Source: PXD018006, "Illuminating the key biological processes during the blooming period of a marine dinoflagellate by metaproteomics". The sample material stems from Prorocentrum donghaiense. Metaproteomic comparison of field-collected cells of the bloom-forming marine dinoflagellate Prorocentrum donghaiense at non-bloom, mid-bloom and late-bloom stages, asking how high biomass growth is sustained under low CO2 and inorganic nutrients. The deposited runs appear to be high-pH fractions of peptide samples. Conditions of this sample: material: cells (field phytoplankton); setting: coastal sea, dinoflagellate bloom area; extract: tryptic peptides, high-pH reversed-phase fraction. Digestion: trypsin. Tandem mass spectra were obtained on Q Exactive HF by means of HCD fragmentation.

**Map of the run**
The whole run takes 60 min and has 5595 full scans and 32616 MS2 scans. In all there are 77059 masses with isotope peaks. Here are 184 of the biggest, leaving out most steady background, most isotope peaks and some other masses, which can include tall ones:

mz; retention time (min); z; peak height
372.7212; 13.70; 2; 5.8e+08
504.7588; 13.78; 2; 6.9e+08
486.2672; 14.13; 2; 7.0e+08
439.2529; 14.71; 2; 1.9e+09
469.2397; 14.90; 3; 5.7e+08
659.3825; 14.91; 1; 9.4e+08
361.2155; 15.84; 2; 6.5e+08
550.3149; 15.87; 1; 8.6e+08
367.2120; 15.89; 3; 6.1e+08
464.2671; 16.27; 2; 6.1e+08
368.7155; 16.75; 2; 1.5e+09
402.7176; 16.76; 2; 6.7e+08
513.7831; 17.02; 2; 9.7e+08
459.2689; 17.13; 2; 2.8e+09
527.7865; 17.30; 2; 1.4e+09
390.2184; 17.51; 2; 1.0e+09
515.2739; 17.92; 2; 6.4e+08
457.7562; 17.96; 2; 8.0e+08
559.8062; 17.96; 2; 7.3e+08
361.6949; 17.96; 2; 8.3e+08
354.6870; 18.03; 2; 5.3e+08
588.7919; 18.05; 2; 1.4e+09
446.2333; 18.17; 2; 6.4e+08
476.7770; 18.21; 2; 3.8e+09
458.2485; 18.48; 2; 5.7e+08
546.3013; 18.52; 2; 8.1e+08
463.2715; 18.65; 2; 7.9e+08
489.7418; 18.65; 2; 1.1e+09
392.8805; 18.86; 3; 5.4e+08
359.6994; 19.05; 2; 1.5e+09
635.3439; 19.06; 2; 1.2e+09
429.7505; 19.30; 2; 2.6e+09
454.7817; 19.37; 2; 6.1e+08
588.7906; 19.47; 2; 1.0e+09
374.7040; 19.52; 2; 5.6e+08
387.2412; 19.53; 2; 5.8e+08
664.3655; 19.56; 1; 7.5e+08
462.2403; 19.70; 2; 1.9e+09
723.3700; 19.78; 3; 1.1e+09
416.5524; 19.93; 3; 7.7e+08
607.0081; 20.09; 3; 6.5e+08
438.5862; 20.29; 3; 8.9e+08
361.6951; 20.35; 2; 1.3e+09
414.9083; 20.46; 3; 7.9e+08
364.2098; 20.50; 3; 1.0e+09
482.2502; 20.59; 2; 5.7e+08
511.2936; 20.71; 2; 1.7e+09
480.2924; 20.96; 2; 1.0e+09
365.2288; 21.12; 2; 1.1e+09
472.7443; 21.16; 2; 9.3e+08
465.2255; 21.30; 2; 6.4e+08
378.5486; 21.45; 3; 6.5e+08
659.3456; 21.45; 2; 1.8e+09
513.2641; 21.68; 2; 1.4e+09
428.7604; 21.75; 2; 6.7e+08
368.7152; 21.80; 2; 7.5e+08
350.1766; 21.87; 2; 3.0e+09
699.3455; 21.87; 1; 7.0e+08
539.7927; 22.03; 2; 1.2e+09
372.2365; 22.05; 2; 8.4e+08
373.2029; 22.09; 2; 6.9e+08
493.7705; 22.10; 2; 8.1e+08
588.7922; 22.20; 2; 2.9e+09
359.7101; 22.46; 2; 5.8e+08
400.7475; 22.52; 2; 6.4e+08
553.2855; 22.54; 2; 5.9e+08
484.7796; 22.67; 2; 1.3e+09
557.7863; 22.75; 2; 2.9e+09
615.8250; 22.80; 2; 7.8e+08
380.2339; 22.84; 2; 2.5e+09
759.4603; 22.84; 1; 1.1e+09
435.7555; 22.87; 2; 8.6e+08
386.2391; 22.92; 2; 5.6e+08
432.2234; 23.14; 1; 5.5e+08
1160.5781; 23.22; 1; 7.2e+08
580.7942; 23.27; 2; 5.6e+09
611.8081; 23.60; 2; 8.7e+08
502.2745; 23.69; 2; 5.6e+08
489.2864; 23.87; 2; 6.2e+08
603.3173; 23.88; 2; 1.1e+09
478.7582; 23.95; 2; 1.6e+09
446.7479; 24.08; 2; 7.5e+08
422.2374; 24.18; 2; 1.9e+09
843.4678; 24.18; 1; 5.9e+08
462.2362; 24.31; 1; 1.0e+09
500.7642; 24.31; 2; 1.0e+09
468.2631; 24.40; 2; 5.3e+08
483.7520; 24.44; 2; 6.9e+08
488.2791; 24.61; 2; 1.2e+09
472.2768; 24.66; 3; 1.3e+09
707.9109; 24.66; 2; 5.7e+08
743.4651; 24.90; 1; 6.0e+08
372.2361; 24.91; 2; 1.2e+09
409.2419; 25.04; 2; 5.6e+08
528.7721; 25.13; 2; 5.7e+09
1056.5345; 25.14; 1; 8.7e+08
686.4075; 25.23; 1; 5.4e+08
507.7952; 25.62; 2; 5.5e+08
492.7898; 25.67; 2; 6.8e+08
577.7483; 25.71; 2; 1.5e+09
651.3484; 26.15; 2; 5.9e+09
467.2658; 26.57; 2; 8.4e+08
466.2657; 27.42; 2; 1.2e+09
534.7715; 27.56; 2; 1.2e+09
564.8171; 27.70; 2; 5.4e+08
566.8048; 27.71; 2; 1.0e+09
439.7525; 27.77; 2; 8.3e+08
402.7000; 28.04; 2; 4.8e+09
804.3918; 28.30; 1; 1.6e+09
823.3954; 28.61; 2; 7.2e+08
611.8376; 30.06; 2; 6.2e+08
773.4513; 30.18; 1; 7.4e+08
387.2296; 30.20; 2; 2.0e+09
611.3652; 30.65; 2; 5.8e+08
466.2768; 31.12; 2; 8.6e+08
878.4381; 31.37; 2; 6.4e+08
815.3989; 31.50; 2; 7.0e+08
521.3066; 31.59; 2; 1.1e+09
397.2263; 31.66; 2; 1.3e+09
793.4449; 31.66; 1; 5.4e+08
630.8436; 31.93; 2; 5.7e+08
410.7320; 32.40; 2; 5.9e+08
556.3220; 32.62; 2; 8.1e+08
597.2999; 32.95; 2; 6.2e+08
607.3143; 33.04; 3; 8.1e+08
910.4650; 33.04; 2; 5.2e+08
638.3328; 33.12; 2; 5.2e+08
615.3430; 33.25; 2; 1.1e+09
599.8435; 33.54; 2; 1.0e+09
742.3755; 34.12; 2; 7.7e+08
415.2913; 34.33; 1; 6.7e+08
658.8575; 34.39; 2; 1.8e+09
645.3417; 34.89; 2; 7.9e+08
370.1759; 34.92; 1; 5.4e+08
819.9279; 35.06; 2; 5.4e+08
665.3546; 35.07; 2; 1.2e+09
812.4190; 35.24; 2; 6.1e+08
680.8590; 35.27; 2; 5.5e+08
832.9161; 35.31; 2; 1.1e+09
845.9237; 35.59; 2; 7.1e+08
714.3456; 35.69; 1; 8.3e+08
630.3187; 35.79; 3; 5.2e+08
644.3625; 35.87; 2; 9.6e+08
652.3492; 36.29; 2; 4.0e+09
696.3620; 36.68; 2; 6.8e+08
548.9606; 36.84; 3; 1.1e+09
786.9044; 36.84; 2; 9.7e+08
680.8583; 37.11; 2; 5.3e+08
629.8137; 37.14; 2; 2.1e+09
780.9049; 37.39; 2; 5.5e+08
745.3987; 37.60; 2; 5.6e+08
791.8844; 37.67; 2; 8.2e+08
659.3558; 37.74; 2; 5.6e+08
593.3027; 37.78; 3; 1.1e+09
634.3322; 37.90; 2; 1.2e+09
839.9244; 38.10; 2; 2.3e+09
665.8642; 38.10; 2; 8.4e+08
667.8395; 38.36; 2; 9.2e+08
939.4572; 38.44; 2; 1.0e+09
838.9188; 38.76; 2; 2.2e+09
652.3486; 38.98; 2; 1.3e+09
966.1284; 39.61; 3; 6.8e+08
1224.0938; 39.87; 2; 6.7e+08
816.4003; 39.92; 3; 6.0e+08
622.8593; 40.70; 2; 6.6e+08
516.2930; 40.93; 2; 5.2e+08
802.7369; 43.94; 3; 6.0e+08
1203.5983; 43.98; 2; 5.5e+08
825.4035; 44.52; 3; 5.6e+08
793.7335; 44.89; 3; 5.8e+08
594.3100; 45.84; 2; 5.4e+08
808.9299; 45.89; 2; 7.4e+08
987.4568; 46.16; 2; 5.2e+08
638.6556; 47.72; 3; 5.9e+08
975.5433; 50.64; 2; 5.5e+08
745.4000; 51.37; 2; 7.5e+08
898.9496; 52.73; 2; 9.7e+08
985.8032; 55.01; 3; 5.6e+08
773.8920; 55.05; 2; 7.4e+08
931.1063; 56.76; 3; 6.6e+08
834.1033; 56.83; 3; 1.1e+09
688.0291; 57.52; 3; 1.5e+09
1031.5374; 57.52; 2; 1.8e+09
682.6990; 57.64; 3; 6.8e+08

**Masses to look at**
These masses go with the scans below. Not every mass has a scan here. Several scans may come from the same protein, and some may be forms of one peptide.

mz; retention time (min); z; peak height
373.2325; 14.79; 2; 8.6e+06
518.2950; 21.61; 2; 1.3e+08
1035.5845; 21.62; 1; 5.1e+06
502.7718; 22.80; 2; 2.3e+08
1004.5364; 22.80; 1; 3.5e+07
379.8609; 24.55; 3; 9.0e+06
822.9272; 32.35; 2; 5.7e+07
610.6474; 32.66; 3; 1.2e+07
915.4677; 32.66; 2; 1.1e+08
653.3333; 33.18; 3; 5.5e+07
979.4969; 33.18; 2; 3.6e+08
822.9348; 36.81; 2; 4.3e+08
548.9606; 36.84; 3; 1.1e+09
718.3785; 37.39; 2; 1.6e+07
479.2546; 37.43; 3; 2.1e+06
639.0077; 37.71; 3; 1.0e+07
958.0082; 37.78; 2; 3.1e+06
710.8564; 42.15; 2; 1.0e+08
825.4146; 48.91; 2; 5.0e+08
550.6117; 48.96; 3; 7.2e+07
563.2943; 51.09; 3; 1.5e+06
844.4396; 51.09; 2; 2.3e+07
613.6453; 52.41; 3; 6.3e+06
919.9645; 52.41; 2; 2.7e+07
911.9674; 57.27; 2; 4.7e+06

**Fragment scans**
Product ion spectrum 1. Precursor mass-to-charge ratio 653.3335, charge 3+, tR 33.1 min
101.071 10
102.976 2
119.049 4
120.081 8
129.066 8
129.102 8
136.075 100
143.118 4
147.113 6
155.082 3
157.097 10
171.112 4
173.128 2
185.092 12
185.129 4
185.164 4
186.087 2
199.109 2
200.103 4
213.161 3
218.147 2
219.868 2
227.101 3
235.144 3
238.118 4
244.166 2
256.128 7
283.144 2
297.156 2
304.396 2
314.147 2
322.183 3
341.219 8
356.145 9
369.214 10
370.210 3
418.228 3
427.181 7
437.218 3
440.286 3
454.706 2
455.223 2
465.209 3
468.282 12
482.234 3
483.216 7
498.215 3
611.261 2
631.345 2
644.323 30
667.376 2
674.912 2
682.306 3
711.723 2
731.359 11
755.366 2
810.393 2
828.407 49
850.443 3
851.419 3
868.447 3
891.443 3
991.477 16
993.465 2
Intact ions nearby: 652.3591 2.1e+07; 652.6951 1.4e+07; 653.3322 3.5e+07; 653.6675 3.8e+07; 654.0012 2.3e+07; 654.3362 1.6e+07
Call: GAANSVPTGLVYPSPEEAAK
Conf.: 0.99
Protein: Phosphoribulokinase (PCOR1329_LOCUS57374, A0ABN9VHB7, Prorocentrum cordatum)
Assignments:
101.071 → a(2)
129.066 → b(2)
129.102 → y(1)-H2O
136.075 → immonium Y
143.118 → int. GL-CO
147.113 → y(1)
157.097 → int. PS-CO
171.112 → int. GL
185.092 → int. PS
185.164 → int. LV-CO
186.087 → int. AN
199.109 → int. PT
200.103 → b(3)
213.161 → int. LV
218.147 → y(2)
227.101 → int. PE
238.118 → int. PTG-H2O
256.128 → int. PTG
314.147 → b(4)
356.145 → int. PEE
369.214 → int. PTGL
418.228 → y(4)
427.181 → int. PEEA
468.282 → int. PTGLV
482.234 → b(6)-H2O
483.216 → b(6)-NH3
498.215 → int. PEEAA
631.345 → int. PTGLVY
644.323 → y(6)
731.359 → y(7)
755.366 → b(9)
810.393 → y(8)-H2O
828.407 → y(8)
850.443 → b(10)-H2O
851.419 → b(10)-NH3
868.447 → b(10)
991.477 → y(9)

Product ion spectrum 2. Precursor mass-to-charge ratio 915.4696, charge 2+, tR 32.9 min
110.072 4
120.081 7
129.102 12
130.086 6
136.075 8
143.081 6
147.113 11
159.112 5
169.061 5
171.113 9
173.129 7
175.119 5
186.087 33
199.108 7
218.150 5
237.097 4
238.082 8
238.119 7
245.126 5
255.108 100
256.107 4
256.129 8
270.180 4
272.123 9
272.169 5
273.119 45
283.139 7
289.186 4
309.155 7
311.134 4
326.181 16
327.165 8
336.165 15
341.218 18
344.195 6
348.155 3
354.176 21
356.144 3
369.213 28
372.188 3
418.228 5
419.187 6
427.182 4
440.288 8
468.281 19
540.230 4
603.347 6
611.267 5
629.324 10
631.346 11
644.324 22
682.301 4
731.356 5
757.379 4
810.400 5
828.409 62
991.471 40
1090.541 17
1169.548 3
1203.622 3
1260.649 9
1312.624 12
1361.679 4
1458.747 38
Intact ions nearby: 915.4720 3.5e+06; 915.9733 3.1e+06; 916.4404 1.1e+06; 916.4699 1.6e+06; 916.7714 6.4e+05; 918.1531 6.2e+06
Relative to scan 1, the neutral mass is about 128.05 Da lighter. Recurring here: scan 1's y(1), y(2), y(4), y(6), y(7), y(8) and y(9). Moved by the same mass: that scan's b(4) to 186.087 (b(2) here).
Call: ANSVPTGLVYPSPEEAAK
Conf.: 0.99
Protein: Phosphoribulokinase (PCOR1329_LOCUS57374, A0ABN9VHB7, Prorocentrum cordatum)
Assignments:
129.102 → y(1)-H2O
130.086 → y(1)-NH3
136.075 → immonium Y
143.081 → int. AA
147.113 → y(1)
169.061 → b(2)-NH3
171.113 → int. GL
186.087 → b(2)
199.108 → int. PT
218.150 → y(2)
238.119 → int. PTG-H2O
245.126 → a(3)
255.108 → b(3)-H2O
256.129 → int. PTG
270.180 → int. GLV
272.123 → int. EAA
273.119 → b(3)
289.186 → y(3)
344.195 → a(4)
348.155 → int. YPS
354.176 → b(4)-H2O
356.144 → int. PEE
369.213 → int. PTGL
372.188 → b(4)
418.228 → y(4)
427.182 → int. PEEA
468.281 → int. PTGLV
540.230 → int. PSPEE
611.267 → int. PSPEEA
631.346 → int. PTGLVY
644.324 → y(6)
731.356 → y(7)
810.400 → y(8)-H2O
828.409 → y(8)
991.471 → y(9)
1090.541 → y(10)
1203.622 → y(11)
1260.649 → y(12)
1458.747 → y(14)

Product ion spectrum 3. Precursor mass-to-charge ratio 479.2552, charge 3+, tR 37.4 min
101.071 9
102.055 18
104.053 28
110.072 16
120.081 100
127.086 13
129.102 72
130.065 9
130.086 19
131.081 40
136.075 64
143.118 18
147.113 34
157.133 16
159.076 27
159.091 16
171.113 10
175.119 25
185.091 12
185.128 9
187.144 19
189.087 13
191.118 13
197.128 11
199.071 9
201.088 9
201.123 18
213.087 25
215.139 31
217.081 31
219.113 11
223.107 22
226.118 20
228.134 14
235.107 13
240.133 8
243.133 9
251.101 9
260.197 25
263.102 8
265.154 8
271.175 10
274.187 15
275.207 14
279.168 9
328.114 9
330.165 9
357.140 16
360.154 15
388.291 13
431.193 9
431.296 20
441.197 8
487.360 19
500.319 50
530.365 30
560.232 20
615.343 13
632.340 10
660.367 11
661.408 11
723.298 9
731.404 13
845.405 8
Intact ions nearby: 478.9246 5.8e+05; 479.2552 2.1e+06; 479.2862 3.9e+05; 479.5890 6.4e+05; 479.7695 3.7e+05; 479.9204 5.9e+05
Call: SASELTDAMVK[Carbamyl]LK
Conf.: 0.90
Protein: a variant or close relative of Phosphoribulokinase (PCOR1329_LOCUS57374, A0ABN9VHB7, Prorocentrum cordatum)
Assignments:
102.055 → immonium E
104.053 → immonium M
129.102 → y(1)-H2O
130.086 → y(1)-NH3
131.081 → a(2)
147.113 → y(1)
159.076 → b(2)
260.197 → y(2)
330.165 → int. SEL
357.140 → b(4)-H2O
431.296 → y(3)
530.365 → y(4)
661.408 → y(5)

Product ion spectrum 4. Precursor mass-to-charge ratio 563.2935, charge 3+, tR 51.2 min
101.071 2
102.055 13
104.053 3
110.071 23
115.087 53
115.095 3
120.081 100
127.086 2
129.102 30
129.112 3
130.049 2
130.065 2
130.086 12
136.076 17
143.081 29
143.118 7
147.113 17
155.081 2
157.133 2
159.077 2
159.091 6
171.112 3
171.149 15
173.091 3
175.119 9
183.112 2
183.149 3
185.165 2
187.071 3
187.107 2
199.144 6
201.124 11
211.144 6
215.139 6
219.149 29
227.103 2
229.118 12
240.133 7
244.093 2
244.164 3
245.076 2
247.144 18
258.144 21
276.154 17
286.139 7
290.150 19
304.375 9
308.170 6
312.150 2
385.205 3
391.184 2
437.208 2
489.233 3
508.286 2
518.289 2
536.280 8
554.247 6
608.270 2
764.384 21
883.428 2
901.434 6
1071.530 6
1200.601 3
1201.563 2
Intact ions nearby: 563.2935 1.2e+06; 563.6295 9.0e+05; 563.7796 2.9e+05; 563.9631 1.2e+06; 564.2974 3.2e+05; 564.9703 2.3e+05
Call: [Carbamyl]-VFVVEGLHPIYDEK
Conf.: 0.85
Protein: Phosphoribulokinase (PCOR1329_LOCUS57374, A0ABN9VHB7, Prorocentrum cordatum)
Assignments:
102.055 → immonium E
110.071 → immonium H
115.087 → a(1)
120.081 → immonium F
129.102 → y(1)-H2O
130.086 → y(1)-NH3
136.076 → immonium Y
143.081 → b(1)
143.118 → int. GL-CO
147.113 → y(1)
159.077 → int. EG-CO
171.112 → int. GL
171.149 → int. VV-CO
183.149 → int. PI-CO
187.071 → int. EG
199.144 → int. VV
201.124 → int. VE-CO
211.144 → int. PI
219.149 → int. FV-CO
229.118 → int. VE
245.076 → int. DE
247.144 → int. FV
258.144 → y(2)-H2O
276.154 → y(2)
286.139 → int. VEG
290.150 → b(2)
308.170 → int. GLH
391.184 → y(3)
489.233 → int. PIYD
536.280 → y(9)++
554.247 → y(4)
764.384 → y(6)
883.428 → y(7)-H2O
901.434 → y(7)
1071.530 → y(9)
1200.601 → y(10)

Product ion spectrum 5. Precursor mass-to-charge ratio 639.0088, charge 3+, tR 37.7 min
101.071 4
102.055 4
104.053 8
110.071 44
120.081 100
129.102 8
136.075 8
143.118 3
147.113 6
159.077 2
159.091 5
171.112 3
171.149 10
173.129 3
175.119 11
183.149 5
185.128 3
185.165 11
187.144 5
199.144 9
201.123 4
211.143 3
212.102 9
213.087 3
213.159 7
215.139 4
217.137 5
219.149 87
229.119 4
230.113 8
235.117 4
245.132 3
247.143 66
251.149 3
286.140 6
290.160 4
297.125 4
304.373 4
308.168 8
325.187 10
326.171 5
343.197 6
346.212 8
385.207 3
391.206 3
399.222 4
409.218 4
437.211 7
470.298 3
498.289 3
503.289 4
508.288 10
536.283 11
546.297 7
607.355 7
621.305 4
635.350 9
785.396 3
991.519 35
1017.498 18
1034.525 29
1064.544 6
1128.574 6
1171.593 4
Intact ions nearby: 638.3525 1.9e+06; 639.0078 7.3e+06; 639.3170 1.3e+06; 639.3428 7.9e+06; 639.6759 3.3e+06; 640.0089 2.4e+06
Call: VFVVEGLHPIYDEK[Carbamyl]AR
Conf.: 0.40
Protein: Phosphoribulokinase (PCOR1329_LOCUS57374, A0ABN9VHB7, Prorocentrum cordatum), if the peptide is right
Assignments:
102.055 → immonium E
110.071 → immonium H
120.081 → immonium F
136.075 → immonium Y
143.118 → int. GL-CO
171.112 → int. GL
171.149 → int. VV-CO
175.119 → y(1)
183.149 → int. PI-CO
199.144 → int. VV
201.123 → int. VE-CO
211.143 → int. PI
219.149 → a(2)
229.119 → int. VE
235.117 → int. HP
247.143 → b(2)
251.149 → int. LH
286.140 → int. VEG
346.212 → b(3)
385.207 → int. VVEG
399.222 → int. VEGL
437.211 → int. EGLH
546.297 → y(4)
785.396 → y(13)++
1017.498 → y(8)-NH3
1034.525 → y(8)
1171.593 → y(9)

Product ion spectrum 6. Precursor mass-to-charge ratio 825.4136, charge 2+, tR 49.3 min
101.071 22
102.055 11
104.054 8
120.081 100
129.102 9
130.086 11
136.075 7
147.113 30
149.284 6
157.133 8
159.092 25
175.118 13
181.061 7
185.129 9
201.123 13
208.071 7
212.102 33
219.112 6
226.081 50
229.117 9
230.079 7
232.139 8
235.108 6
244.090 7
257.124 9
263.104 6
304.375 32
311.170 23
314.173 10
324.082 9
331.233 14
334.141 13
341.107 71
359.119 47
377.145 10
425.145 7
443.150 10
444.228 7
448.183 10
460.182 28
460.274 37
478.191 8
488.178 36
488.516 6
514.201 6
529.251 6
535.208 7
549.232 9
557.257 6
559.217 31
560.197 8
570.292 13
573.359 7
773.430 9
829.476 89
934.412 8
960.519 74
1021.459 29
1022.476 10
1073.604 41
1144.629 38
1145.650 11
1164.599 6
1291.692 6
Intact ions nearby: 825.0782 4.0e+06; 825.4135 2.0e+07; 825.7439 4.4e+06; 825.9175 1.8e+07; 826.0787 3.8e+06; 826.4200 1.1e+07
Call: ENDFALMGAQIEALK
Conf.: 0.99
Protein: Phosphoribulokinase (PCOR1329_LOCUS57374, A0ABN9VHB7, Prorocentrum cordatum)
Assignments:
101.071 → immonium Q
102.055 → a(1)
104.054 → immonium M
120.081 → immonium F
129.102 → y(1)-H2O
130.086 → y(1)-NH3
147.113 → y(1)
157.133 → int. AL-CO
185.129 → int. AL
219.112 → int. FA
226.081 → b(2)-H2O
244.090 → b(2)
257.124 → int. GAQ
314.173 → int. IEA
331.233 → y(3)
334.141 → int. DFA
341.107 → b(3)-H2O
359.119 → b(3)
377.145 → int. NDF
448.183 → int. NDFA
460.274 → y(4)
488.178 → b(4)-H2O
559.217 → b(5)-H2O
560.197 → b(5)-NH3
573.359 → y(5)
829.476 → y(8)
960.519 → y(9)
1073.604 → y(10)
1144.629 → y(11)
1291.692 → y(12)

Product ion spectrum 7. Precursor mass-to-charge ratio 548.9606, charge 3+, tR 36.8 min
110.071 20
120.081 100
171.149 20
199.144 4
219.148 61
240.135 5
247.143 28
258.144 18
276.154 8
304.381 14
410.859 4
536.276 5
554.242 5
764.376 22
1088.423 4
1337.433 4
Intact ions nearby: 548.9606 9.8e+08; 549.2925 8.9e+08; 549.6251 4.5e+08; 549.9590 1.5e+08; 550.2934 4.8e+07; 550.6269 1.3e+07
Compared with scan 4, this peptide measures about 43.00 Da lighter. Shared peaks include that scan's y(2), y(4), y(6) and y(9)++. Moved by the same mass: that scan's b(2) to 247.143.
Call: VFVVEGLHPIYDEK
Conf.: 0.90
Protein: Phosphoribulokinase (PCOR1329_LOCUS57374, A0ABN9VHB7, Prorocentrum cordatum)
Assignments:
110.071 → immonium H
120.081 → immonium F
171.149 → int. VV-CO
199.144 → int. VV
219.148 → a(2)
247.143 → b(2)
258.144 → y(2)-H2O
276.154 → y(2)
536.276 → y(9)++
554.242 → y(4)
764.376 → y(6)

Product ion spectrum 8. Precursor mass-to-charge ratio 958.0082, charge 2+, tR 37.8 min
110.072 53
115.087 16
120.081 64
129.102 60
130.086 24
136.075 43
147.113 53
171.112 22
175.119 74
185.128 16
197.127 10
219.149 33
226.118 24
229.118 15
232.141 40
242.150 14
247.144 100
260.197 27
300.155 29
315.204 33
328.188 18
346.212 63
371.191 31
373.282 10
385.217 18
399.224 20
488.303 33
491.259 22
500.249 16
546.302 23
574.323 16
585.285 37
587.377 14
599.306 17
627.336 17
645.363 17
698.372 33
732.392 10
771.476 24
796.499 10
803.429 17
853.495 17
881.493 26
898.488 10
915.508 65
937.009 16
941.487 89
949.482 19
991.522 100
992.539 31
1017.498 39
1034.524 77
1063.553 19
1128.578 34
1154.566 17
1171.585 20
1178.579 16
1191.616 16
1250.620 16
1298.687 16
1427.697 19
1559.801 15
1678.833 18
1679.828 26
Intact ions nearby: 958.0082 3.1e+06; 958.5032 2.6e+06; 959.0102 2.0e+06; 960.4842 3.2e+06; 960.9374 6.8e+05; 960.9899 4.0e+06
Call: VFVVEGLHPIYDEK[Carbamyl]AR
Conf.: 0.35
Protein: Phosphoribulokinase (PCOR1329_LOCUS57374, A0ABN9VHB7, Prorocentrum cordatum), if the peptide is right
Assignments:
110.072 → immonium H
120.081 → immonium F
136.075 → immonium Y
175.119 → y(1)
219.149 → a(2)
247.144 → b(2)
300.155 → int. EGL
328.188 → int. VVE
346.212 → b(3)
399.224 → int. VEGL
546.302 → y(4)
574.323 → b(5)
853.495 → a(8)
881.493 → b(8)
1017.498 → y(8)-NH3
1034.524 → y(8)
1154.566 → y(9)-NH3
1171.585 → y(9)

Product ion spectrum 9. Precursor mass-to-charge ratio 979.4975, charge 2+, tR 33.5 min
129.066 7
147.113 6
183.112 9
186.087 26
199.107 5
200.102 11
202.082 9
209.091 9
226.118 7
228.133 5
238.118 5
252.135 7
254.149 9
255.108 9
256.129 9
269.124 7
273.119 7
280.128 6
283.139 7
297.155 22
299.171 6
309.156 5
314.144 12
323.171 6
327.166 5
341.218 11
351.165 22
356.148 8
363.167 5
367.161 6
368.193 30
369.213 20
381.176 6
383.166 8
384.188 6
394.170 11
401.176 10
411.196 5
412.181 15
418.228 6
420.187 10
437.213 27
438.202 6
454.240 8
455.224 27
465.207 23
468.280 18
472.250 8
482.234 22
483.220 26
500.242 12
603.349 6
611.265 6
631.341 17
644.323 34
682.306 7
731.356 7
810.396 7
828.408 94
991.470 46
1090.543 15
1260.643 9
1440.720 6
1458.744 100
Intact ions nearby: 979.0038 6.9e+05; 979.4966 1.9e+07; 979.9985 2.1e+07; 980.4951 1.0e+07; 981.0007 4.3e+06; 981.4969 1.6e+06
The same neutral mass as scan 1, at another charge and at about the same time. The peaks in common include that scan's b(3), b(4), y(1), y(4), y(6), y(7), y(8) and y(9).
Call: GAANSVPTGLVYPSPEEAAK
Conf.: 0.99
Protein: Phosphoribulokinase (PCOR1329_LOCUS57374, A0ABN9VHB7, Prorocentrum cordatum)
Assignments:
129.066 → b(2)
147.113 → y(1)
186.087 → int. AN
199.107 → int. PT
200.102 → b(3)
202.082 → int. NS
238.118 → int. PTG-H2O
255.108 → int. ANS-H2O
256.129 → int. PTG
273.119 → int. ANS
314.144 → b(4)
369.213 → int. PTGL
383.166 → b(5)-H2O
401.176 → b(5)
418.228 → y(4)
468.280 → int. PTGLV
472.250 → a(6)
482.234 → b(6)-H2O
483.220 → b(6)-NH3
500.242 → b(6)
611.265 → int. PSPEEA
631.341 → int. PTGLVY
644.323 → y(6)
731.356 → y(7)
810.396 → y(8)-H2O
828.408 → y(8)
991.470 → y(9)
1090.543 → y(10)
1260.643 → y(12)
1440.720 → y(14)-H2O
1458.744 → y(14)

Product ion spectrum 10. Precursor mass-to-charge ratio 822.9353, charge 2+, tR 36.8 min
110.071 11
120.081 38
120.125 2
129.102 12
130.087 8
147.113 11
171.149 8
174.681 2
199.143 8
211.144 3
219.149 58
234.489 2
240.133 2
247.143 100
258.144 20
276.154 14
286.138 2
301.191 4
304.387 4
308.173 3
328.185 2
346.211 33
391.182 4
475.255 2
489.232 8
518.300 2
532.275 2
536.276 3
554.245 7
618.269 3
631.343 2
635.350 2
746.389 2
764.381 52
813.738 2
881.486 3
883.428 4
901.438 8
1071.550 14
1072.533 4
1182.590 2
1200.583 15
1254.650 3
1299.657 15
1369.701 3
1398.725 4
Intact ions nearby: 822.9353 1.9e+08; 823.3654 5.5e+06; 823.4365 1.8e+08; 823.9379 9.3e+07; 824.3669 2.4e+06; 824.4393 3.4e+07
Same neutral mass as scan 7, in a different charge state and at about the same time. Recurring here: that scan's b(2), y(2), y(4), y(6) and y(9)++.
Call: VFVVEGLHPIYDEK
Conf.: 0.99
Protein: Phosphoribulokinase (PCOR1329_LOCUS57374, A0ABN9VHB7, Prorocentrum cordatum)
Assignments:
110.071 → immonium H
120.081 → immonium F
129.102 → y(1)-H2O
130.087 → y(1)-NH3
147.113 → y(1)
171.149 → int. VV-CO
199.143 → int. VV
211.144 → int. PI
219.149 → a(2)
247.143 → b(2)
258.144 → y(2)-H2O
276.154 → y(2)
286.138 → int. VEG
308.173 → int. GLH
328.185 → int. VVE
346.211 → b(3)
391.182 → y(3)
475.255 → int. FVVE
489.232 → int. PIYD
536.276 → y(9)++
554.245 → y(4)
631.343 → b(6)
764.381 → y(6)
881.486 → b(8)
883.428 → y(7)-H2O
901.438 → y(7)
1071.550 → y(9)
1200.583 → y(10)
1299.657 → y(11)
1369.701 → b(12)
1398.725 → y(12)

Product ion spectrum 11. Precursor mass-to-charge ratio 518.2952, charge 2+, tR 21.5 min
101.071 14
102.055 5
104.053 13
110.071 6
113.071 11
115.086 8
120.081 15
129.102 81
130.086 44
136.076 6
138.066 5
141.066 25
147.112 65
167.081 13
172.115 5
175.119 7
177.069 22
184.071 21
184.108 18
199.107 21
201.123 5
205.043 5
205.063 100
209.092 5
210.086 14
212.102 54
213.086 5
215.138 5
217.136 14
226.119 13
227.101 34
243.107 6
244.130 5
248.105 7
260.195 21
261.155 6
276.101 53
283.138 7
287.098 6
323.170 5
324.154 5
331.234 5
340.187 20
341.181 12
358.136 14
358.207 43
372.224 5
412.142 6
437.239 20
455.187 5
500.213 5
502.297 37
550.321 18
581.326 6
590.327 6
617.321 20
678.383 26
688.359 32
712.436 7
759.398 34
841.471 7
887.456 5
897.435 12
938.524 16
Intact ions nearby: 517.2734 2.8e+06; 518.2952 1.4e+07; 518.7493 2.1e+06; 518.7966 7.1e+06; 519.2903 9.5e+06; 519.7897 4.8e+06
Call: PPELIQPNK
Conf.: 0.99
Protein: Phosphoribulokinase (PCOR1329_LOCUS57374, A0ABN9VHB7, Prorocentrum cordatum)
Assignments:
101.071 → immonium Q
102.055 → immonium E
129.102 → y(1)-H2O
130.086 → y(1)-NH3
147.112 → y(1)
244.130 → y(2)-NH3
261.155 → y(2)
324.154 → b(3)
340.187 → int. PEL
341.181 → y(3)-NH3
358.207 → y(3)
437.239 → b(4)
550.321 → b(5)
581.326 → int. PELIQ
678.383 → b(6)
712.436 → y(6)
841.471 → y(7)
938.524 → y(8)

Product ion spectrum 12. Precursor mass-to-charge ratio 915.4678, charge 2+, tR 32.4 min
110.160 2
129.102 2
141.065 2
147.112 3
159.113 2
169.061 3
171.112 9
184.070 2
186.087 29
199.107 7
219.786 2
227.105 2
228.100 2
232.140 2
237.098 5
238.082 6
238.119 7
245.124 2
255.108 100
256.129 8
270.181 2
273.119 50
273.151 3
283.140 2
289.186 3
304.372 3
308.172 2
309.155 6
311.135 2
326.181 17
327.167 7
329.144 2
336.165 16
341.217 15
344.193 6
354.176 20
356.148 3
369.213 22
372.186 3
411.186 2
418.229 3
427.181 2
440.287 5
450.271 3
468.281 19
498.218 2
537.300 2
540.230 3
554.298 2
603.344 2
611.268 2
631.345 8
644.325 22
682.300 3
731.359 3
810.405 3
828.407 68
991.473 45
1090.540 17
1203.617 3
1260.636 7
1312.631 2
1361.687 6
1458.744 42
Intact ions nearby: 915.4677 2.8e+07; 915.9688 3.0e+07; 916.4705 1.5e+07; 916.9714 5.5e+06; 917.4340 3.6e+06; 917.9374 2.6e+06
The same precursor as scan 2. The peaks in common include that scan's y(6), y(7), y(8), y(9), y(10), y(11), y(12) and y(14).
Call: ANSVPTGLVYPSPEEAAK
Conf.: 0.99
Protein: Phosphoribulokinase (PCOR1329_LOCUS57374, A0ABN9VHB7, Prorocentrum cordatum)
Assignments:
129.102 → y(1)-H2O
147.112 → y(1)
169.061 → b(2)-NH3
171.112 → int. GL
186.087 → b(2)
199.107 → int. PT
238.119 → int. PTG-H2O
245.124 → a(3)
255.108 → b(3)-H2O
256.129 → int. PTG
270.181 → int. GLV
273.119 → b(3)
289.186 → y(3)
344.193 → a(4)
354.176 → b(4)-H2O
369.213 → int. PTGL
372.186 → b(4)
411.186 → int. PSPE
418.229 → y(4)
427.181 → int. PEEA
468.281 → int. PTGLV
498.218 → int. PEEAA
540.230 → int. PSPEE
611.268 → int. PSPEEA
631.345 → int. PTGLVY
644.325 → y(6)
731.359 → y(7)
810.405 → y(8)-H2O
828.407 → y(8)
991.473 → y(9)
1090.540 → y(10)
1203.617 → y(11)
1260.636 → y(12)
1361.687 → y(13)
1458.744 → y(14)

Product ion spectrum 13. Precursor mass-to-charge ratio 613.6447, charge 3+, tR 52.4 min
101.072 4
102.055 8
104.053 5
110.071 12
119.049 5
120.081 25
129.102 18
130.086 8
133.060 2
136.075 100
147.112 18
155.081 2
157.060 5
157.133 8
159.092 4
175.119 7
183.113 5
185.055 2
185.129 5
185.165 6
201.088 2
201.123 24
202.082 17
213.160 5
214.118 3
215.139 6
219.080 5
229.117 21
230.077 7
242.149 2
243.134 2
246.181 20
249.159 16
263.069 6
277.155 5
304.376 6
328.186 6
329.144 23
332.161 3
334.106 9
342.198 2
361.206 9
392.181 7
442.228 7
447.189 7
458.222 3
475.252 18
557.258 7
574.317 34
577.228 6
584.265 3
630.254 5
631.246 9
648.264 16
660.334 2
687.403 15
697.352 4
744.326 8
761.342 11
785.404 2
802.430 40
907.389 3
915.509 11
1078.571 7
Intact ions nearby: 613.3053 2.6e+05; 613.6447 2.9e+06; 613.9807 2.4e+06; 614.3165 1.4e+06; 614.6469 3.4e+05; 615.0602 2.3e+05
Call: SNLDM[Oxidation]ALYIDIVNDVK
Conf.: 0.99
Protein: Phosphoribulokinase (PCOR1329_LOCUS57374, A0ABN9VHB7, Prorocentrum cordatum)
Assignments:
104.053 → immonium M
129.102 → y(1)-H2O
130.086 → y(1)-NH3
136.075 → immonium Y
147.112 → y(1)
157.133 → int. AL-CO
185.055 → b(2)-NH3
185.129 → int. AL
185.165 → int. IV-CO
201.123 → int. LD-CO
202.082 → b(2)
213.160 → int. IV
214.118 → int. VN
219.080 → int. M[Oxidation]A
229.117 → int. LD
230.077 → int. ND
246.181 → y(2)
249.159 → int. LY-CO
263.069 → int. DM[Oxidation]
277.155 → int. LY
328.186 → int. DIV
329.144 → int. VND
332.161 → int. M[Oxidation]AL
334.106 → int. DM[Oxidation]A
342.198 → int. IDI
361.206 → y(3)
392.181 → int. YID
442.228 → int. DIVN
447.189 → int. LDM[Oxidation]A
458.222 → y(4)-NH3
475.252 → y(4)
574.317 → y(5)
577.228 → b(5)
584.265 → b(6)-CH4SO
630.254 → b(6)-H2O
631.246 → b(6)-NH3
648.264 → b(6)
687.403 → y(6)
697.352 → b(7)-CH4SO
744.326 → b(7)-NH3
761.342 → b(7)
785.404 → y(7)-NH3
802.430 → y(7)
907.389 → b(8)-NH3
915.509 → y(8)
1078.571 → y(9)

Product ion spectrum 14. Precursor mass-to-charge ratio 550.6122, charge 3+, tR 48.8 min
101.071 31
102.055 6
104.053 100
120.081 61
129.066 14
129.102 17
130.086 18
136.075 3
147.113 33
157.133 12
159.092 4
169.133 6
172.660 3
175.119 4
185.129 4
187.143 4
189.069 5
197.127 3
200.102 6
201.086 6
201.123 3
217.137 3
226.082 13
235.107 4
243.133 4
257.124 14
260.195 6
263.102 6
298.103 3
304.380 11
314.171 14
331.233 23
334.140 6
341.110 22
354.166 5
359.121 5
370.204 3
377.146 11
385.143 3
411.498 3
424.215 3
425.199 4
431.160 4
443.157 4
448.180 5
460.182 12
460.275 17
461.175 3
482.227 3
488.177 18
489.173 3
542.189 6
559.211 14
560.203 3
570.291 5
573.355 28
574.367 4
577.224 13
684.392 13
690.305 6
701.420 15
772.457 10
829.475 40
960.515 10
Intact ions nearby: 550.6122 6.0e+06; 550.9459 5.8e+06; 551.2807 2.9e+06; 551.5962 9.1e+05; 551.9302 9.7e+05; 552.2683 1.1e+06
The same neutral mass as scan 6, at another charge. The peaks in common include scan 6's b(3), y(1), y(3), y(4), y(5), y(8) and y(9).
Call: ENDFALMGAQIEALK
Conf.: 0.99
Protein: Phosphoribulokinase (PCOR1329_LOCUS57374, A0ABN9VHB7, Prorocentrum cordatum)
Assignments:
101.071 → immonium Q
102.055 → a(1)
104.053 → immonium M
120.081 → immonium F
129.066 → int. GA
129.102 → y(1)-H2O
130.086 → y(1)-NH3
147.113 → y(1)
157.133 → int. AL-CO
185.129 → int. AL
189.069 → int. MG
200.102 → int. AQ
201.086 → int. EA
226.082 → b(2)-H2O
235.107 → int. DF-CO
243.133 → int. IE
257.124 → int. GAQ
260.195 → y(2)
263.102 → int. DF
314.171 → int. IEA
331.233 → y(3)
334.140 → int. DFA
341.110 → b(3)-H2O
359.121 → b(3)
377.146 → int. NDF
448.180 → int. NDFA
460.275 → y(4)
488.177 → b(4)-H2O
559.211 → b(5)-H2O
560.203 → b(5)-NH3
573.355 → y(5)
577.224 → b(5)
684.392 → y(6)-NH3
690.305 → b(6)
701.420 → y(6)
772.457 → y(7)
829.475 → y(8)
960.515 → y(9)

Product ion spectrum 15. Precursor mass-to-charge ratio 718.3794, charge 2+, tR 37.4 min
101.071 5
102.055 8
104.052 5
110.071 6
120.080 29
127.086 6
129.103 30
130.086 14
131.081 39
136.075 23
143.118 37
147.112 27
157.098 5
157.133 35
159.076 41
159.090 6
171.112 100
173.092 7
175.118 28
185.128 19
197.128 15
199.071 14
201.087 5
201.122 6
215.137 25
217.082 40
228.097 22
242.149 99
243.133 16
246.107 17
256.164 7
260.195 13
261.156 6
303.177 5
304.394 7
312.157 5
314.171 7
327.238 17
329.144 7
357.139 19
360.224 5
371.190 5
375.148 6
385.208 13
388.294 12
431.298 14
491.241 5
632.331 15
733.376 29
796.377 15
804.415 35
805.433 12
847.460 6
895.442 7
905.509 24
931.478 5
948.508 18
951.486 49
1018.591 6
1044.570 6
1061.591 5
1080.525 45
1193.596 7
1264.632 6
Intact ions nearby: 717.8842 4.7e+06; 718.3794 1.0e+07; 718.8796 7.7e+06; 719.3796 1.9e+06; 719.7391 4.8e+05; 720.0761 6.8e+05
The same neutral mass as scan 3, in a different charge state and at about the same time. The peaks in common include that scan's b(2), y(1), y(2) and y(3).
Call: SASELTDAMVK[Carbamyl]LK
Conf.: 0.90
Protein: a variant or close relative of Phosphoribulokinase (PCOR1329_LOCUS57374, A0ABN9VHB7, Prorocentrum cordatum)
Assignments:
102.055 → immonium E
104.052 → immonium M
129.103 → y(1)-H2O
130.086 → y(1)-NH3
131.081 → a(2)
147.112 → y(1)
159.076 → b(2)
228.097 → b(3)-H2O
246.107 → b(3)
260.195 → y(2)
357.139 → b(4)-H2O
375.148 → b(4)
431.298 → y(3)
847.460 → y(7)
931.478 → y(8)-NH3
948.508 → y(8)
1044.570 → y(9)-NH3
1061.591 → y(9)

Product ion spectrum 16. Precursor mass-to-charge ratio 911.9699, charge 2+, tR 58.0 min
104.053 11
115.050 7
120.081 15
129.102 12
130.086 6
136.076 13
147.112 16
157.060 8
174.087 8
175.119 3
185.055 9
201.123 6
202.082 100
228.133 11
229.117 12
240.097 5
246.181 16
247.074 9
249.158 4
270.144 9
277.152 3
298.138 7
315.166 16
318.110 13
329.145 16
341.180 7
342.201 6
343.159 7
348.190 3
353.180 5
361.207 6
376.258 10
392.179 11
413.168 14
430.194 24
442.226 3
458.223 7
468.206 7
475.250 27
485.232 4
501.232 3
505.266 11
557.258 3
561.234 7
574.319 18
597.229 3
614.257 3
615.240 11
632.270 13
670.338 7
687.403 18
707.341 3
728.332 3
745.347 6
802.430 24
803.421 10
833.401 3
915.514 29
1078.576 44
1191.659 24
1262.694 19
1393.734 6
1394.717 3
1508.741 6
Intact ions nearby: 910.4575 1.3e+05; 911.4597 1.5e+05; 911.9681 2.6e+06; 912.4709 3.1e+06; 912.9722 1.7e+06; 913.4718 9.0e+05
Against scan 13, the neutral mass is about 15.99 Da lighter. Recurring here: that scan's y(2), y(3), y(4), y(5), y(6), y(7), y(8) and y(9). Moved by the same mass: that scan's b(5) to 561.234, b(6) to 632.270, b(7) to 745.347.
Call: SNLDMALYIDIVNDVK
Conf.: 0.99
Protein: Phosphoribulokinase (PCOR1329_LOCUS57374, A0ABN9VHB7, Prorocentrum cordatum)
Assignments:
104.053 → immonium M
129.102 → y(1)-H2O
130.086 → y(1)-NH3
136.076 → immonium Y
147.112 → y(1)
174.087 → a(2)
185.055 → b(2)-NH3
201.123 → int. LD-CO
202.082 → b(2)
228.133 → int. NL
229.117 → int. LD
246.181 → y(2)
247.074 → int. DM
249.158 → int. LY-CO
277.152 → int. LY
298.138 → b(3)-NH3
315.166 → b(3)
318.110 → int. DMA
329.145 → int. VND
342.201 → int. IDI
343.159 → int. NLD
348.190 → int. ALY
361.207 → y(3)
392.179 → int. YID
413.168 → b(4)-NH3
430.194 → b(4)
442.226 → int. DIVN
458.223 → y(4)-NH3
475.250 → y(4)
505.266 → int. LYID
561.234 → b(5)
574.319 → y(5)
614.257 → b(6)-H2O
615.240 → b(6)-NH3
632.270 → b(6)
687.403 → y(6)
728.332 → b(7)-NH3
745.347 → b(7)
802.430 → y(7)
915.514 → y(8)
1078.576 → y(9)
1191.659 → y(10)
1262.694 → y(11)
1393.734 → y(12)

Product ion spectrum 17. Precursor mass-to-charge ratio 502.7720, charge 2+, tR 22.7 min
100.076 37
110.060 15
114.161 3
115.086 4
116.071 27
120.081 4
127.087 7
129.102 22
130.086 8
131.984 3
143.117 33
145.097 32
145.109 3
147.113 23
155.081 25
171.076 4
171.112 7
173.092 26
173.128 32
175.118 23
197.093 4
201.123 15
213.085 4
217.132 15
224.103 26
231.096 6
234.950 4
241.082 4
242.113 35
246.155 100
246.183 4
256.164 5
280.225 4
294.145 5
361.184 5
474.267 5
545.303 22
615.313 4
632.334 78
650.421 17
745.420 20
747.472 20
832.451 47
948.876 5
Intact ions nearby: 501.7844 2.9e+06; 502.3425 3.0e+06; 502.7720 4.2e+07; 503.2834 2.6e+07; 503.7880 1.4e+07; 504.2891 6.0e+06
Call: ATSLSALDAR
Conf.: 0.99
Protein: Phosphoribulokinase (PCOR1329_LOCUS57374, A0ABN9VHB7, Prorocentrum cordatum)
Assignments:
145.097 → a(2)
155.081 → b(2)-H2O
173.092 → b(2)
173.128 → int. SL-CO
175.118 → y(1)
201.123 → int. SL
242.113 → b(3)-H2O
246.155 → y(2)
361.184 → y(3)
474.267 → y(4)
545.303 → y(5)
615.313 → y(6)-NH3
632.334 → y(6)
745.420 → y(7)
832.451 → y(8)

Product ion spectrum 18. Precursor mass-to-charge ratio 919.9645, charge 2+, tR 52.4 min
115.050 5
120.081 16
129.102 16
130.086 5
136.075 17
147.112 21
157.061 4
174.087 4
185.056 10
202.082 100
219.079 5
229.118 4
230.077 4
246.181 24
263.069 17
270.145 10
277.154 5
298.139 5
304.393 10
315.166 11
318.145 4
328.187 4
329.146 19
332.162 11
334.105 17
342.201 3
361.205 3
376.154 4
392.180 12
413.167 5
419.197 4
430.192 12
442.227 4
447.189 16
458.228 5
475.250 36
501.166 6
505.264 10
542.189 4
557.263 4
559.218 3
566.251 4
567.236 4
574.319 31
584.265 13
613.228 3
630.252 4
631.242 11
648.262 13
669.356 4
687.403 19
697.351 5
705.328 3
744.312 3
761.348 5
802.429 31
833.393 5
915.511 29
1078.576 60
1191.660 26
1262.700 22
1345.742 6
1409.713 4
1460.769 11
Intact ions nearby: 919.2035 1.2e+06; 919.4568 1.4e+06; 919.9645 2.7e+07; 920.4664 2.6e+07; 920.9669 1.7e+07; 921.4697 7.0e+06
Same neutral mass as scan 13, at another charge and at about the same time. Shared peaks include scan 13's y(2), y(3), y(4), y(5), y(6), y(7), y(8) and y(9).
Call: SNLDM[Oxidation]ALYIDIVNDVK
Conf.: 0.99
Protein: Phosphoribulokinase (PCOR1329_LOCUS57374, A0ABN9VHB7, Prorocentrum cordatum)
Assignments:
129.102 → y(1)-H2O
130.086 → y(1)-NH3
136.075 → immonium Y
147.112 → y(1)
174.087 → a(2)
185.056 → b(2)-NH3
202.082 → b(2)
219.079 → int. M[Oxidation]A
229.118 → int. LD
230.077 → int. ND
246.181 → y(2)
263.069 → int. DM[Oxidation]
277.154 → int. LY
298.139 → b(3)-NH3
315.166 → b(3)
328.187 → int. DIV
329.146 → int. VND
332.162 → int. M[Oxidation]AL
334.105 → int. DM[Oxidation]A
342.201 → int. IDI
361.205 → y(3)
376.154 → int. LDM[Oxidation]
392.180 → int. YID
413.167 → b(4)-NH3
430.192 → b(4)
442.227 → int. DIVN
447.189 → int. LDM[Oxidation]A
458.228 → y(4)-NH3
475.250 → y(4)
505.264 → int. LYID
559.218 → b(5)-H2O
574.319 → y(5)
584.265 → b(6)-CH4SO
630.252 → b(6)-H2O
631.242 → b(6)-NH3
648.262 → b(6)
687.403 → y(6)
697.351 → b(7)-CH4SO
761.348 → b(7)
802.429 → y(7)
915.511 → y(8)
1078.576 → y(9)
1191.660 → y(10)
1262.700 → y(11)
1345.742 → y(12)-CH4SO
1460.769 → y(13)-CH4SO

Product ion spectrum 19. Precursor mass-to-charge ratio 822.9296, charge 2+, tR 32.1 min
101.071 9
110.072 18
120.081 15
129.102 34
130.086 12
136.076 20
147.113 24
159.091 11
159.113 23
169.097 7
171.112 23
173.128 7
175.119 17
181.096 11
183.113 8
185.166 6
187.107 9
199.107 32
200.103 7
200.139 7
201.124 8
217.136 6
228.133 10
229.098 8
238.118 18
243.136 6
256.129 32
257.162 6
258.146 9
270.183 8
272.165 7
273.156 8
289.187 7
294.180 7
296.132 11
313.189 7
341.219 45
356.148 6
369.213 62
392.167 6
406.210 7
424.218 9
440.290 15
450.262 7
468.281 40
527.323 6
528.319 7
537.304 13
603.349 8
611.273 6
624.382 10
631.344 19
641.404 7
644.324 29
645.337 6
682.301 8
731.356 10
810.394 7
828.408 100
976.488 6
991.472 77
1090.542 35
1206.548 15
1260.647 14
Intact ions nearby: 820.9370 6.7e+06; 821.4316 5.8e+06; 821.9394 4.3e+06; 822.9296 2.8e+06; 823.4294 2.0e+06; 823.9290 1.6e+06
Relative to scan 12, this peptide measures about 185.08 Da lighter. Shared peaks include scan 12's y(1), y(3), y(6), y(7), y(8), y(9), y(10) and y(12). Moved by the same mass: that scan's b(4) to 187.107 (b(2) here).
Call: SVPTGLVYPSPEEAAK
Conf.: 0.99
Protein: Phosphoribulokinase (PCOR1329_LOCUS57374, A0ABN9VHB7, Prorocentrum cordatum)
Assignments:
129.102 → y(1)-H2O
130.086 → y(1)-NH3
136.076 → immonium Y
147.113 → y(1)
159.113 → a(2)
169.097 → b(2)-H2O
187.107 → b(2)
200.139 → y(2)-H2O
201.124 → y(2)-NH3
238.118 → int. PTG-H2O
256.129 → int. PTG
270.183 → int. GLV
289.187 → y(3)
356.148 → int. PEE
369.213 → int. PTGL
424.218 → b(5)-H2O
468.281 → int. PTGLV
537.304 → b(6)-H2O
631.344 → int. PTGLVY
644.324 → y(6)
731.356 → y(7)
810.394 → y(8)-H2O
828.408 → y(8)
991.472 → y(9)
1090.542 → y(10)
1260.647 → y(12)

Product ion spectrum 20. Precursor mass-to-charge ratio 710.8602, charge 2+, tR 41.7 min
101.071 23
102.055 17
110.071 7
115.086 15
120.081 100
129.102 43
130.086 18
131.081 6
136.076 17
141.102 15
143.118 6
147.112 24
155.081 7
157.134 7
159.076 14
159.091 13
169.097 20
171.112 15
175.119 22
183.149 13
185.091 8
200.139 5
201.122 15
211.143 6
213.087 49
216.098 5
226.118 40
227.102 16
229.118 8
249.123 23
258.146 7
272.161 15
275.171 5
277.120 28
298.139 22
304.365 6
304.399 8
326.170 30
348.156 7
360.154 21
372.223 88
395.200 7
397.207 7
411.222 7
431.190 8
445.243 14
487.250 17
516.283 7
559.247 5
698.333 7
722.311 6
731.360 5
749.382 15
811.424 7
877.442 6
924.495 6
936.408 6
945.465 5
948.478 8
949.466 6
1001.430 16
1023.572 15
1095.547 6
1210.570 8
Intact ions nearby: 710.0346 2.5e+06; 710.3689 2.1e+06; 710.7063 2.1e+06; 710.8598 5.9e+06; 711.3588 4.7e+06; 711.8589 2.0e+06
Call: LPDFAQYVDPQK
Conf.: 0.99
Protein: a variant or close relative of Phosphoribulokinase (PCOR1329_LOCUS57374, A0ABN9VHB7, Prorocentrum cordatum)
Assignments:
101.071 → immonium Q
120.081 → immonium F
129.102 → y(1)-H2O
130.086 → y(1)-NH3
136.076 → immonium Y
147.112 → y(1)
183.149 → a(2)
211.143 → b(2)
258.146 → y(2)-NH3
275.171 → y(2)
326.170 → b(3)
360.154 → int. PDF
372.223 → y(3)
431.190 → int. PDFA
487.250 → y(4)
559.247 → int. PDFAQ
722.311 → int. PDFAQY
749.382 → y(6)
877.442 → y(7)
948.478 → y(8)
1095.547 → y(9)
1210.570 → y(10)
Probable second peptide in the scan: APEVVLLASEYTK (2+, m/z 710.39): b(2) 169.097, b(3) 298.139, b(4) 397.207, y(3) 411.222, y(6) 698.333, y(8) 924.495, y(9) 1023.572

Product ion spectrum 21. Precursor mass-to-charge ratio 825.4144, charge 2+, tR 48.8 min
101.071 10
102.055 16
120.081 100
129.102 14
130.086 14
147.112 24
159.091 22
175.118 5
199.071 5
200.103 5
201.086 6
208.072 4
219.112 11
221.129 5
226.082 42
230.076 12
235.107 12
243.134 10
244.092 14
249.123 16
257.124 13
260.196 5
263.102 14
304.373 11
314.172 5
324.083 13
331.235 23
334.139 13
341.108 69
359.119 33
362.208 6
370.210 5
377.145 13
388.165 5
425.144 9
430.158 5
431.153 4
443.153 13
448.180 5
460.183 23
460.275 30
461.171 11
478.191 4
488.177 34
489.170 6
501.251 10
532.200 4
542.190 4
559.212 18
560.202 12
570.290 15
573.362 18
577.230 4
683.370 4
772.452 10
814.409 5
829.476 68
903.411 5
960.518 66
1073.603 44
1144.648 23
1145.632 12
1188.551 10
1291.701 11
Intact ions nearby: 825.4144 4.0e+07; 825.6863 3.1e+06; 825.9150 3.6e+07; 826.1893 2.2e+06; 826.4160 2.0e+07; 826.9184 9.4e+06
Same neutral mass as scan 14, at another charge and at about the same time. The peaks in common include that scan's y(1), y(2), y(3), y(4), y(5), y(7), y(8) and y(9).
Call: ENDFALMGAQIEALK
Conf.: 0.99
Protein: Phosphoribulokinase (PCOR1329_LOCUS57374, A0ABN9VHB7, Prorocentrum cordatum)
Assignments:
101.071 → immonium Q
102.055 → a(1)
120.081 → immonium F
129.102 → y(1)-H2O
130.086 → y(1)-NH3
147.112 → y(1)
200.103 → int. AQ
201.086 → int. EA
219.112 → int. FA
226.082 → b(2)-H2O
230.076 → int. ND
235.107 → int. DF-CO
243.134 → int. IE
244.092 → b(2)
257.124 → int. GAQ
260.196 → y(2)
263.102 → int. DF
314.172 → int. IEA
331.235 → y(3)
334.139 → int. DFA
341.108 → b(3)-H2O
359.119 → b(3)
370.210 → int. GAQI
377.145 → int. NDF
388.165 → int. MGAQ
448.180 → int. NDFA
460.275 → y(4)
488.177 → b(4)-H2O
489.170 → b(4)-NH3
559.212 → b(5)-H2O
560.202 → b(5)-NH3
573.362 → y(5)
577.230 → b(5)
772.452 → y(7)
829.476 → y(8)
960.518 → y(9)
1073.603 → y(10)
1144.648 → y(11)
1291.701 → y(12)

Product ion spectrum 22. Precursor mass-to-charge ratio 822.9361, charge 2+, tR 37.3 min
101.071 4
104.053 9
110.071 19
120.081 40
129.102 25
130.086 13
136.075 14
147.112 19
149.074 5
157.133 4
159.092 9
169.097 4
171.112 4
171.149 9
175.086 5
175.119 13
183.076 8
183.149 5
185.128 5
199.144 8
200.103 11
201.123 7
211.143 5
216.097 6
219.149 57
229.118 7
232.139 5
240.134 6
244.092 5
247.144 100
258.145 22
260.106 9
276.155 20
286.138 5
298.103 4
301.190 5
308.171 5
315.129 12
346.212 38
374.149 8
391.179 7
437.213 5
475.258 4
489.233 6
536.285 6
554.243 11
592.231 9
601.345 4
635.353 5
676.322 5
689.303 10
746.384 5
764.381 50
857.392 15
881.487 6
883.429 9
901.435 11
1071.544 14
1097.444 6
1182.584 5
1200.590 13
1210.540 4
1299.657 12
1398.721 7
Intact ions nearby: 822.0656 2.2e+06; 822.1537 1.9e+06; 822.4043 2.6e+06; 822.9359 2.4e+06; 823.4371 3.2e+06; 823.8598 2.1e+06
Same precursor as scan 10. The peaks in common include that scan's y(3), y(4), y(6), y(7), y(9), y(10), y(11) and y(12).
Call: VFVVEGLHPIYDEK
Conf.: 0.99
Protein: Phosphoribulokinase (PCOR1329_LOCUS57374, A0ABN9VHB7, Prorocentrum cordatum)
Assignments:
110.071 → immonium H
120.081 → immonium F
129.102 → y(1)-H2O
130.086 → y(1)-NH3
136.075 → immonium Y
147.112 → y(1)
171.112 → int. GL
171.149 → int. VV-CO
183.149 → int. PI-CO
199.144 → int. VV
201.123 → int. VE-CO
211.143 → int. PI
219.149 → a(2)
229.118 → int. VE
247.144 → b(2)
258.145 → y(2)-H2O
276.155 → y(2)
286.138 → int. VEG
308.171 → int. GLH
346.212 → b(3)
391.179 → y(3)
437.213 → int. EGLH
489.233 → int. PIYD
554.243 → y(4)
764.381 → y(6)
881.487 → b(8)
883.429 → y(7)-H2O
901.435 → y(7)
1071.544 → y(9)
1182.584 → y(10)-H2O
1200.590 → y(10)
1299.657 → y(11)
1398.721 → y(12)

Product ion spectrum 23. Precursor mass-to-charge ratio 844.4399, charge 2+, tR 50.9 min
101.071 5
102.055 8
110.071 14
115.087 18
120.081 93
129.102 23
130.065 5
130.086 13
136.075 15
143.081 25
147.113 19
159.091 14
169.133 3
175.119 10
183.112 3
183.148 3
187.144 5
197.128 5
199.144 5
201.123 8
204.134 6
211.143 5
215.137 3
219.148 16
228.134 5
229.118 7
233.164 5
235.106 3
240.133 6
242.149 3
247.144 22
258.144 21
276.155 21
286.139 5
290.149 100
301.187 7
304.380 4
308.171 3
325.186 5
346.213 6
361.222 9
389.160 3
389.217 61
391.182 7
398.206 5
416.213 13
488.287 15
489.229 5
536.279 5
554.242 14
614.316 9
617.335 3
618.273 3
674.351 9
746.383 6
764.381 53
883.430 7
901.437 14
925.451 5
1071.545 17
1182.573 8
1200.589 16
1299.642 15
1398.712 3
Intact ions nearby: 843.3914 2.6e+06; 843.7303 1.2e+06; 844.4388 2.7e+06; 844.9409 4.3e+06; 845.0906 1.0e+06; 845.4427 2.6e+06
Same neutral mass as scan 4, at another charge and at about the same time. Recurring here: scan 4's y(2), y(3), y(4), y(6), y(7), y(9), y(9)++ and y(10).
Call: [Carbamyl]-VFVVEGLHPIYDEK
Conf.: 0.90
Protein: Phosphoribulokinase (PCOR1329_LOCUS57374, A0ABN9VHB7, Prorocentrum cordatum)
Assignments:
102.055 → immonium E
110.071 → immonium H
115.087 → a(1)
120.081 → immonium F
129.102 → y(1)-H2O
130.086 → y(1)-NH3
136.075 → immonium Y
143.081 → b(1)
147.113 → y(1)
183.148 → int. PI-CO
199.144 → int. VV
201.123 → int. VE-CO
211.143 → int. PI
219.148 → int. FV-CO
229.118 → int. VE
247.144 → int. FV
258.144 → y(2)-H2O
276.155 → y(2)
286.139 → int. VEG
290.149 → b(2)
308.171 → int. GLH
346.213 → int. FVV
361.222 → a(3)
389.217 → b(3)
391.182 → y(3)
488.287 → b(4)
536.279 → y(9)++
554.242 → y(4)
617.335 → b(5)
618.273 → int. PIYDE
674.351 → b(6)
764.381 → y(6)
883.430 → y(7)-H2O
901.437 → y(7)
1071.545 → y(9)
1182.573 → y(10)-H2O
1200.589 → y(10)
1398.712 → y(12)

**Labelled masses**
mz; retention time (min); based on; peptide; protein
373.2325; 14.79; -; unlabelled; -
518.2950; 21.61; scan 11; PPELIQPNK; Phosphoribulokinase (A0ABN9VHB7)
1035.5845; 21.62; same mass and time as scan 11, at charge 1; PPELIQPNK; Phosphoribulokinase (A0ABN9VHB7)
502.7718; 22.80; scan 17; ATSLSALDAR; Phosphoribulokinase (A0ABN9VHB7)
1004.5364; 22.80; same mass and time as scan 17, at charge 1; ATSLSALDAR; Phosphoribulokinase (A0ABN9VHB7)
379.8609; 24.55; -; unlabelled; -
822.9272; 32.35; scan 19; SVPTGLVYPSPEEAAK; Phosphoribulokinase (A0ABN9VHB7)
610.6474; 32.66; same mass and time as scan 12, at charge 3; ANSVPTGLVYPSPEEAAK; Phosphoribulokinase (A0ABN9VHB7)
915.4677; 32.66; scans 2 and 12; ANSVPTGLVYPSPEEAAK; Phosphoribulokinase (A0ABN9VHB7)
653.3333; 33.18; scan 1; GAANSVPTGLVYPSPEEAAK; Phosphoribulokinase (A0ABN9VHB7)
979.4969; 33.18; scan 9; GAANSVPTGLVYPSPEEAAK; Phosphoribulokinase (A0ABN9VHB7)
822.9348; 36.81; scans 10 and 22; VFVVEGLHPIYDEK; Phosphoribulokinase (A0ABN9VHB7)
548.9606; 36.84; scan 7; VFVVEGLHPIYDEK; Phosphoribulokinase (A0ABN9VHB7)
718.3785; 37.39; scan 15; SASELTDAMVK[Carbamyl]LK; a variant or close relative of Phosphoribulokinase (A0ABN9VHB7)
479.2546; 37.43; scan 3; SASELTDAMVK[Carbamyl]LK; a variant or close relative of Phosphoribulokinase (A0ABN9VHB7)
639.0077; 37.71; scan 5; VFVVEGLHPIYDEK[Carbamyl]AR (only a guess); Phosphoribulokinase (A0ABN9VHB7), if the peptide is right
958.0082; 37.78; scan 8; VFVVEGLHPIYDEK[Carbamyl]AR (only a guess); Phosphoribulokinase (A0ABN9VHB7), if the peptide is right
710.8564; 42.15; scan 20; LPDFAQYVDPQK; a variant or close relative of Phosphoribulokinase (A0ABN9VHB7)
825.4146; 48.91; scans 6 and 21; ENDFALMGAQIEALK; Phosphoribulokinase (A0ABN9VHB7)
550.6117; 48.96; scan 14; ENDFALMGAQIEALK; Phosphoribulokinase (A0ABN9VHB7)
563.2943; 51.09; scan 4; [Carbamyl]-VFVVEGLHPIYDEK; Phosphoribulokinase (A0ABN9VHB7)
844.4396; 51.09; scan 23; [Carbamyl]-VFVVEGLHPIYDEK; Phosphoribulokinase (A0ABN9VHB7)
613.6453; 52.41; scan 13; SNLDM[Oxidation]ALYIDIVNDVK; Phosphoribulokinase (A0ABN9VHB7)
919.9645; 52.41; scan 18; SNLDM[Oxidation]ALYIDIVNDVK; Phosphoribulokinase (A0ABN9VHB7)
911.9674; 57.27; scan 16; SNLDMALYIDIVNDVK; Phosphoribulokinase (A0ABN9VHB7)

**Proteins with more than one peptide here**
- Scans 1, 2, 3, 4, 6, 7, 9, 10, 11, 12, 13, 14, 15, 16, 17, 18, 19, 20, 21, 22 and 23: 10 peptides of Phosphoribulokinase (PCOR1329_LOCUS57374, A0ABN9VHB7, Prorocentrum cordatum) or of its close relatives. Scans 5 and 8 may belong here too.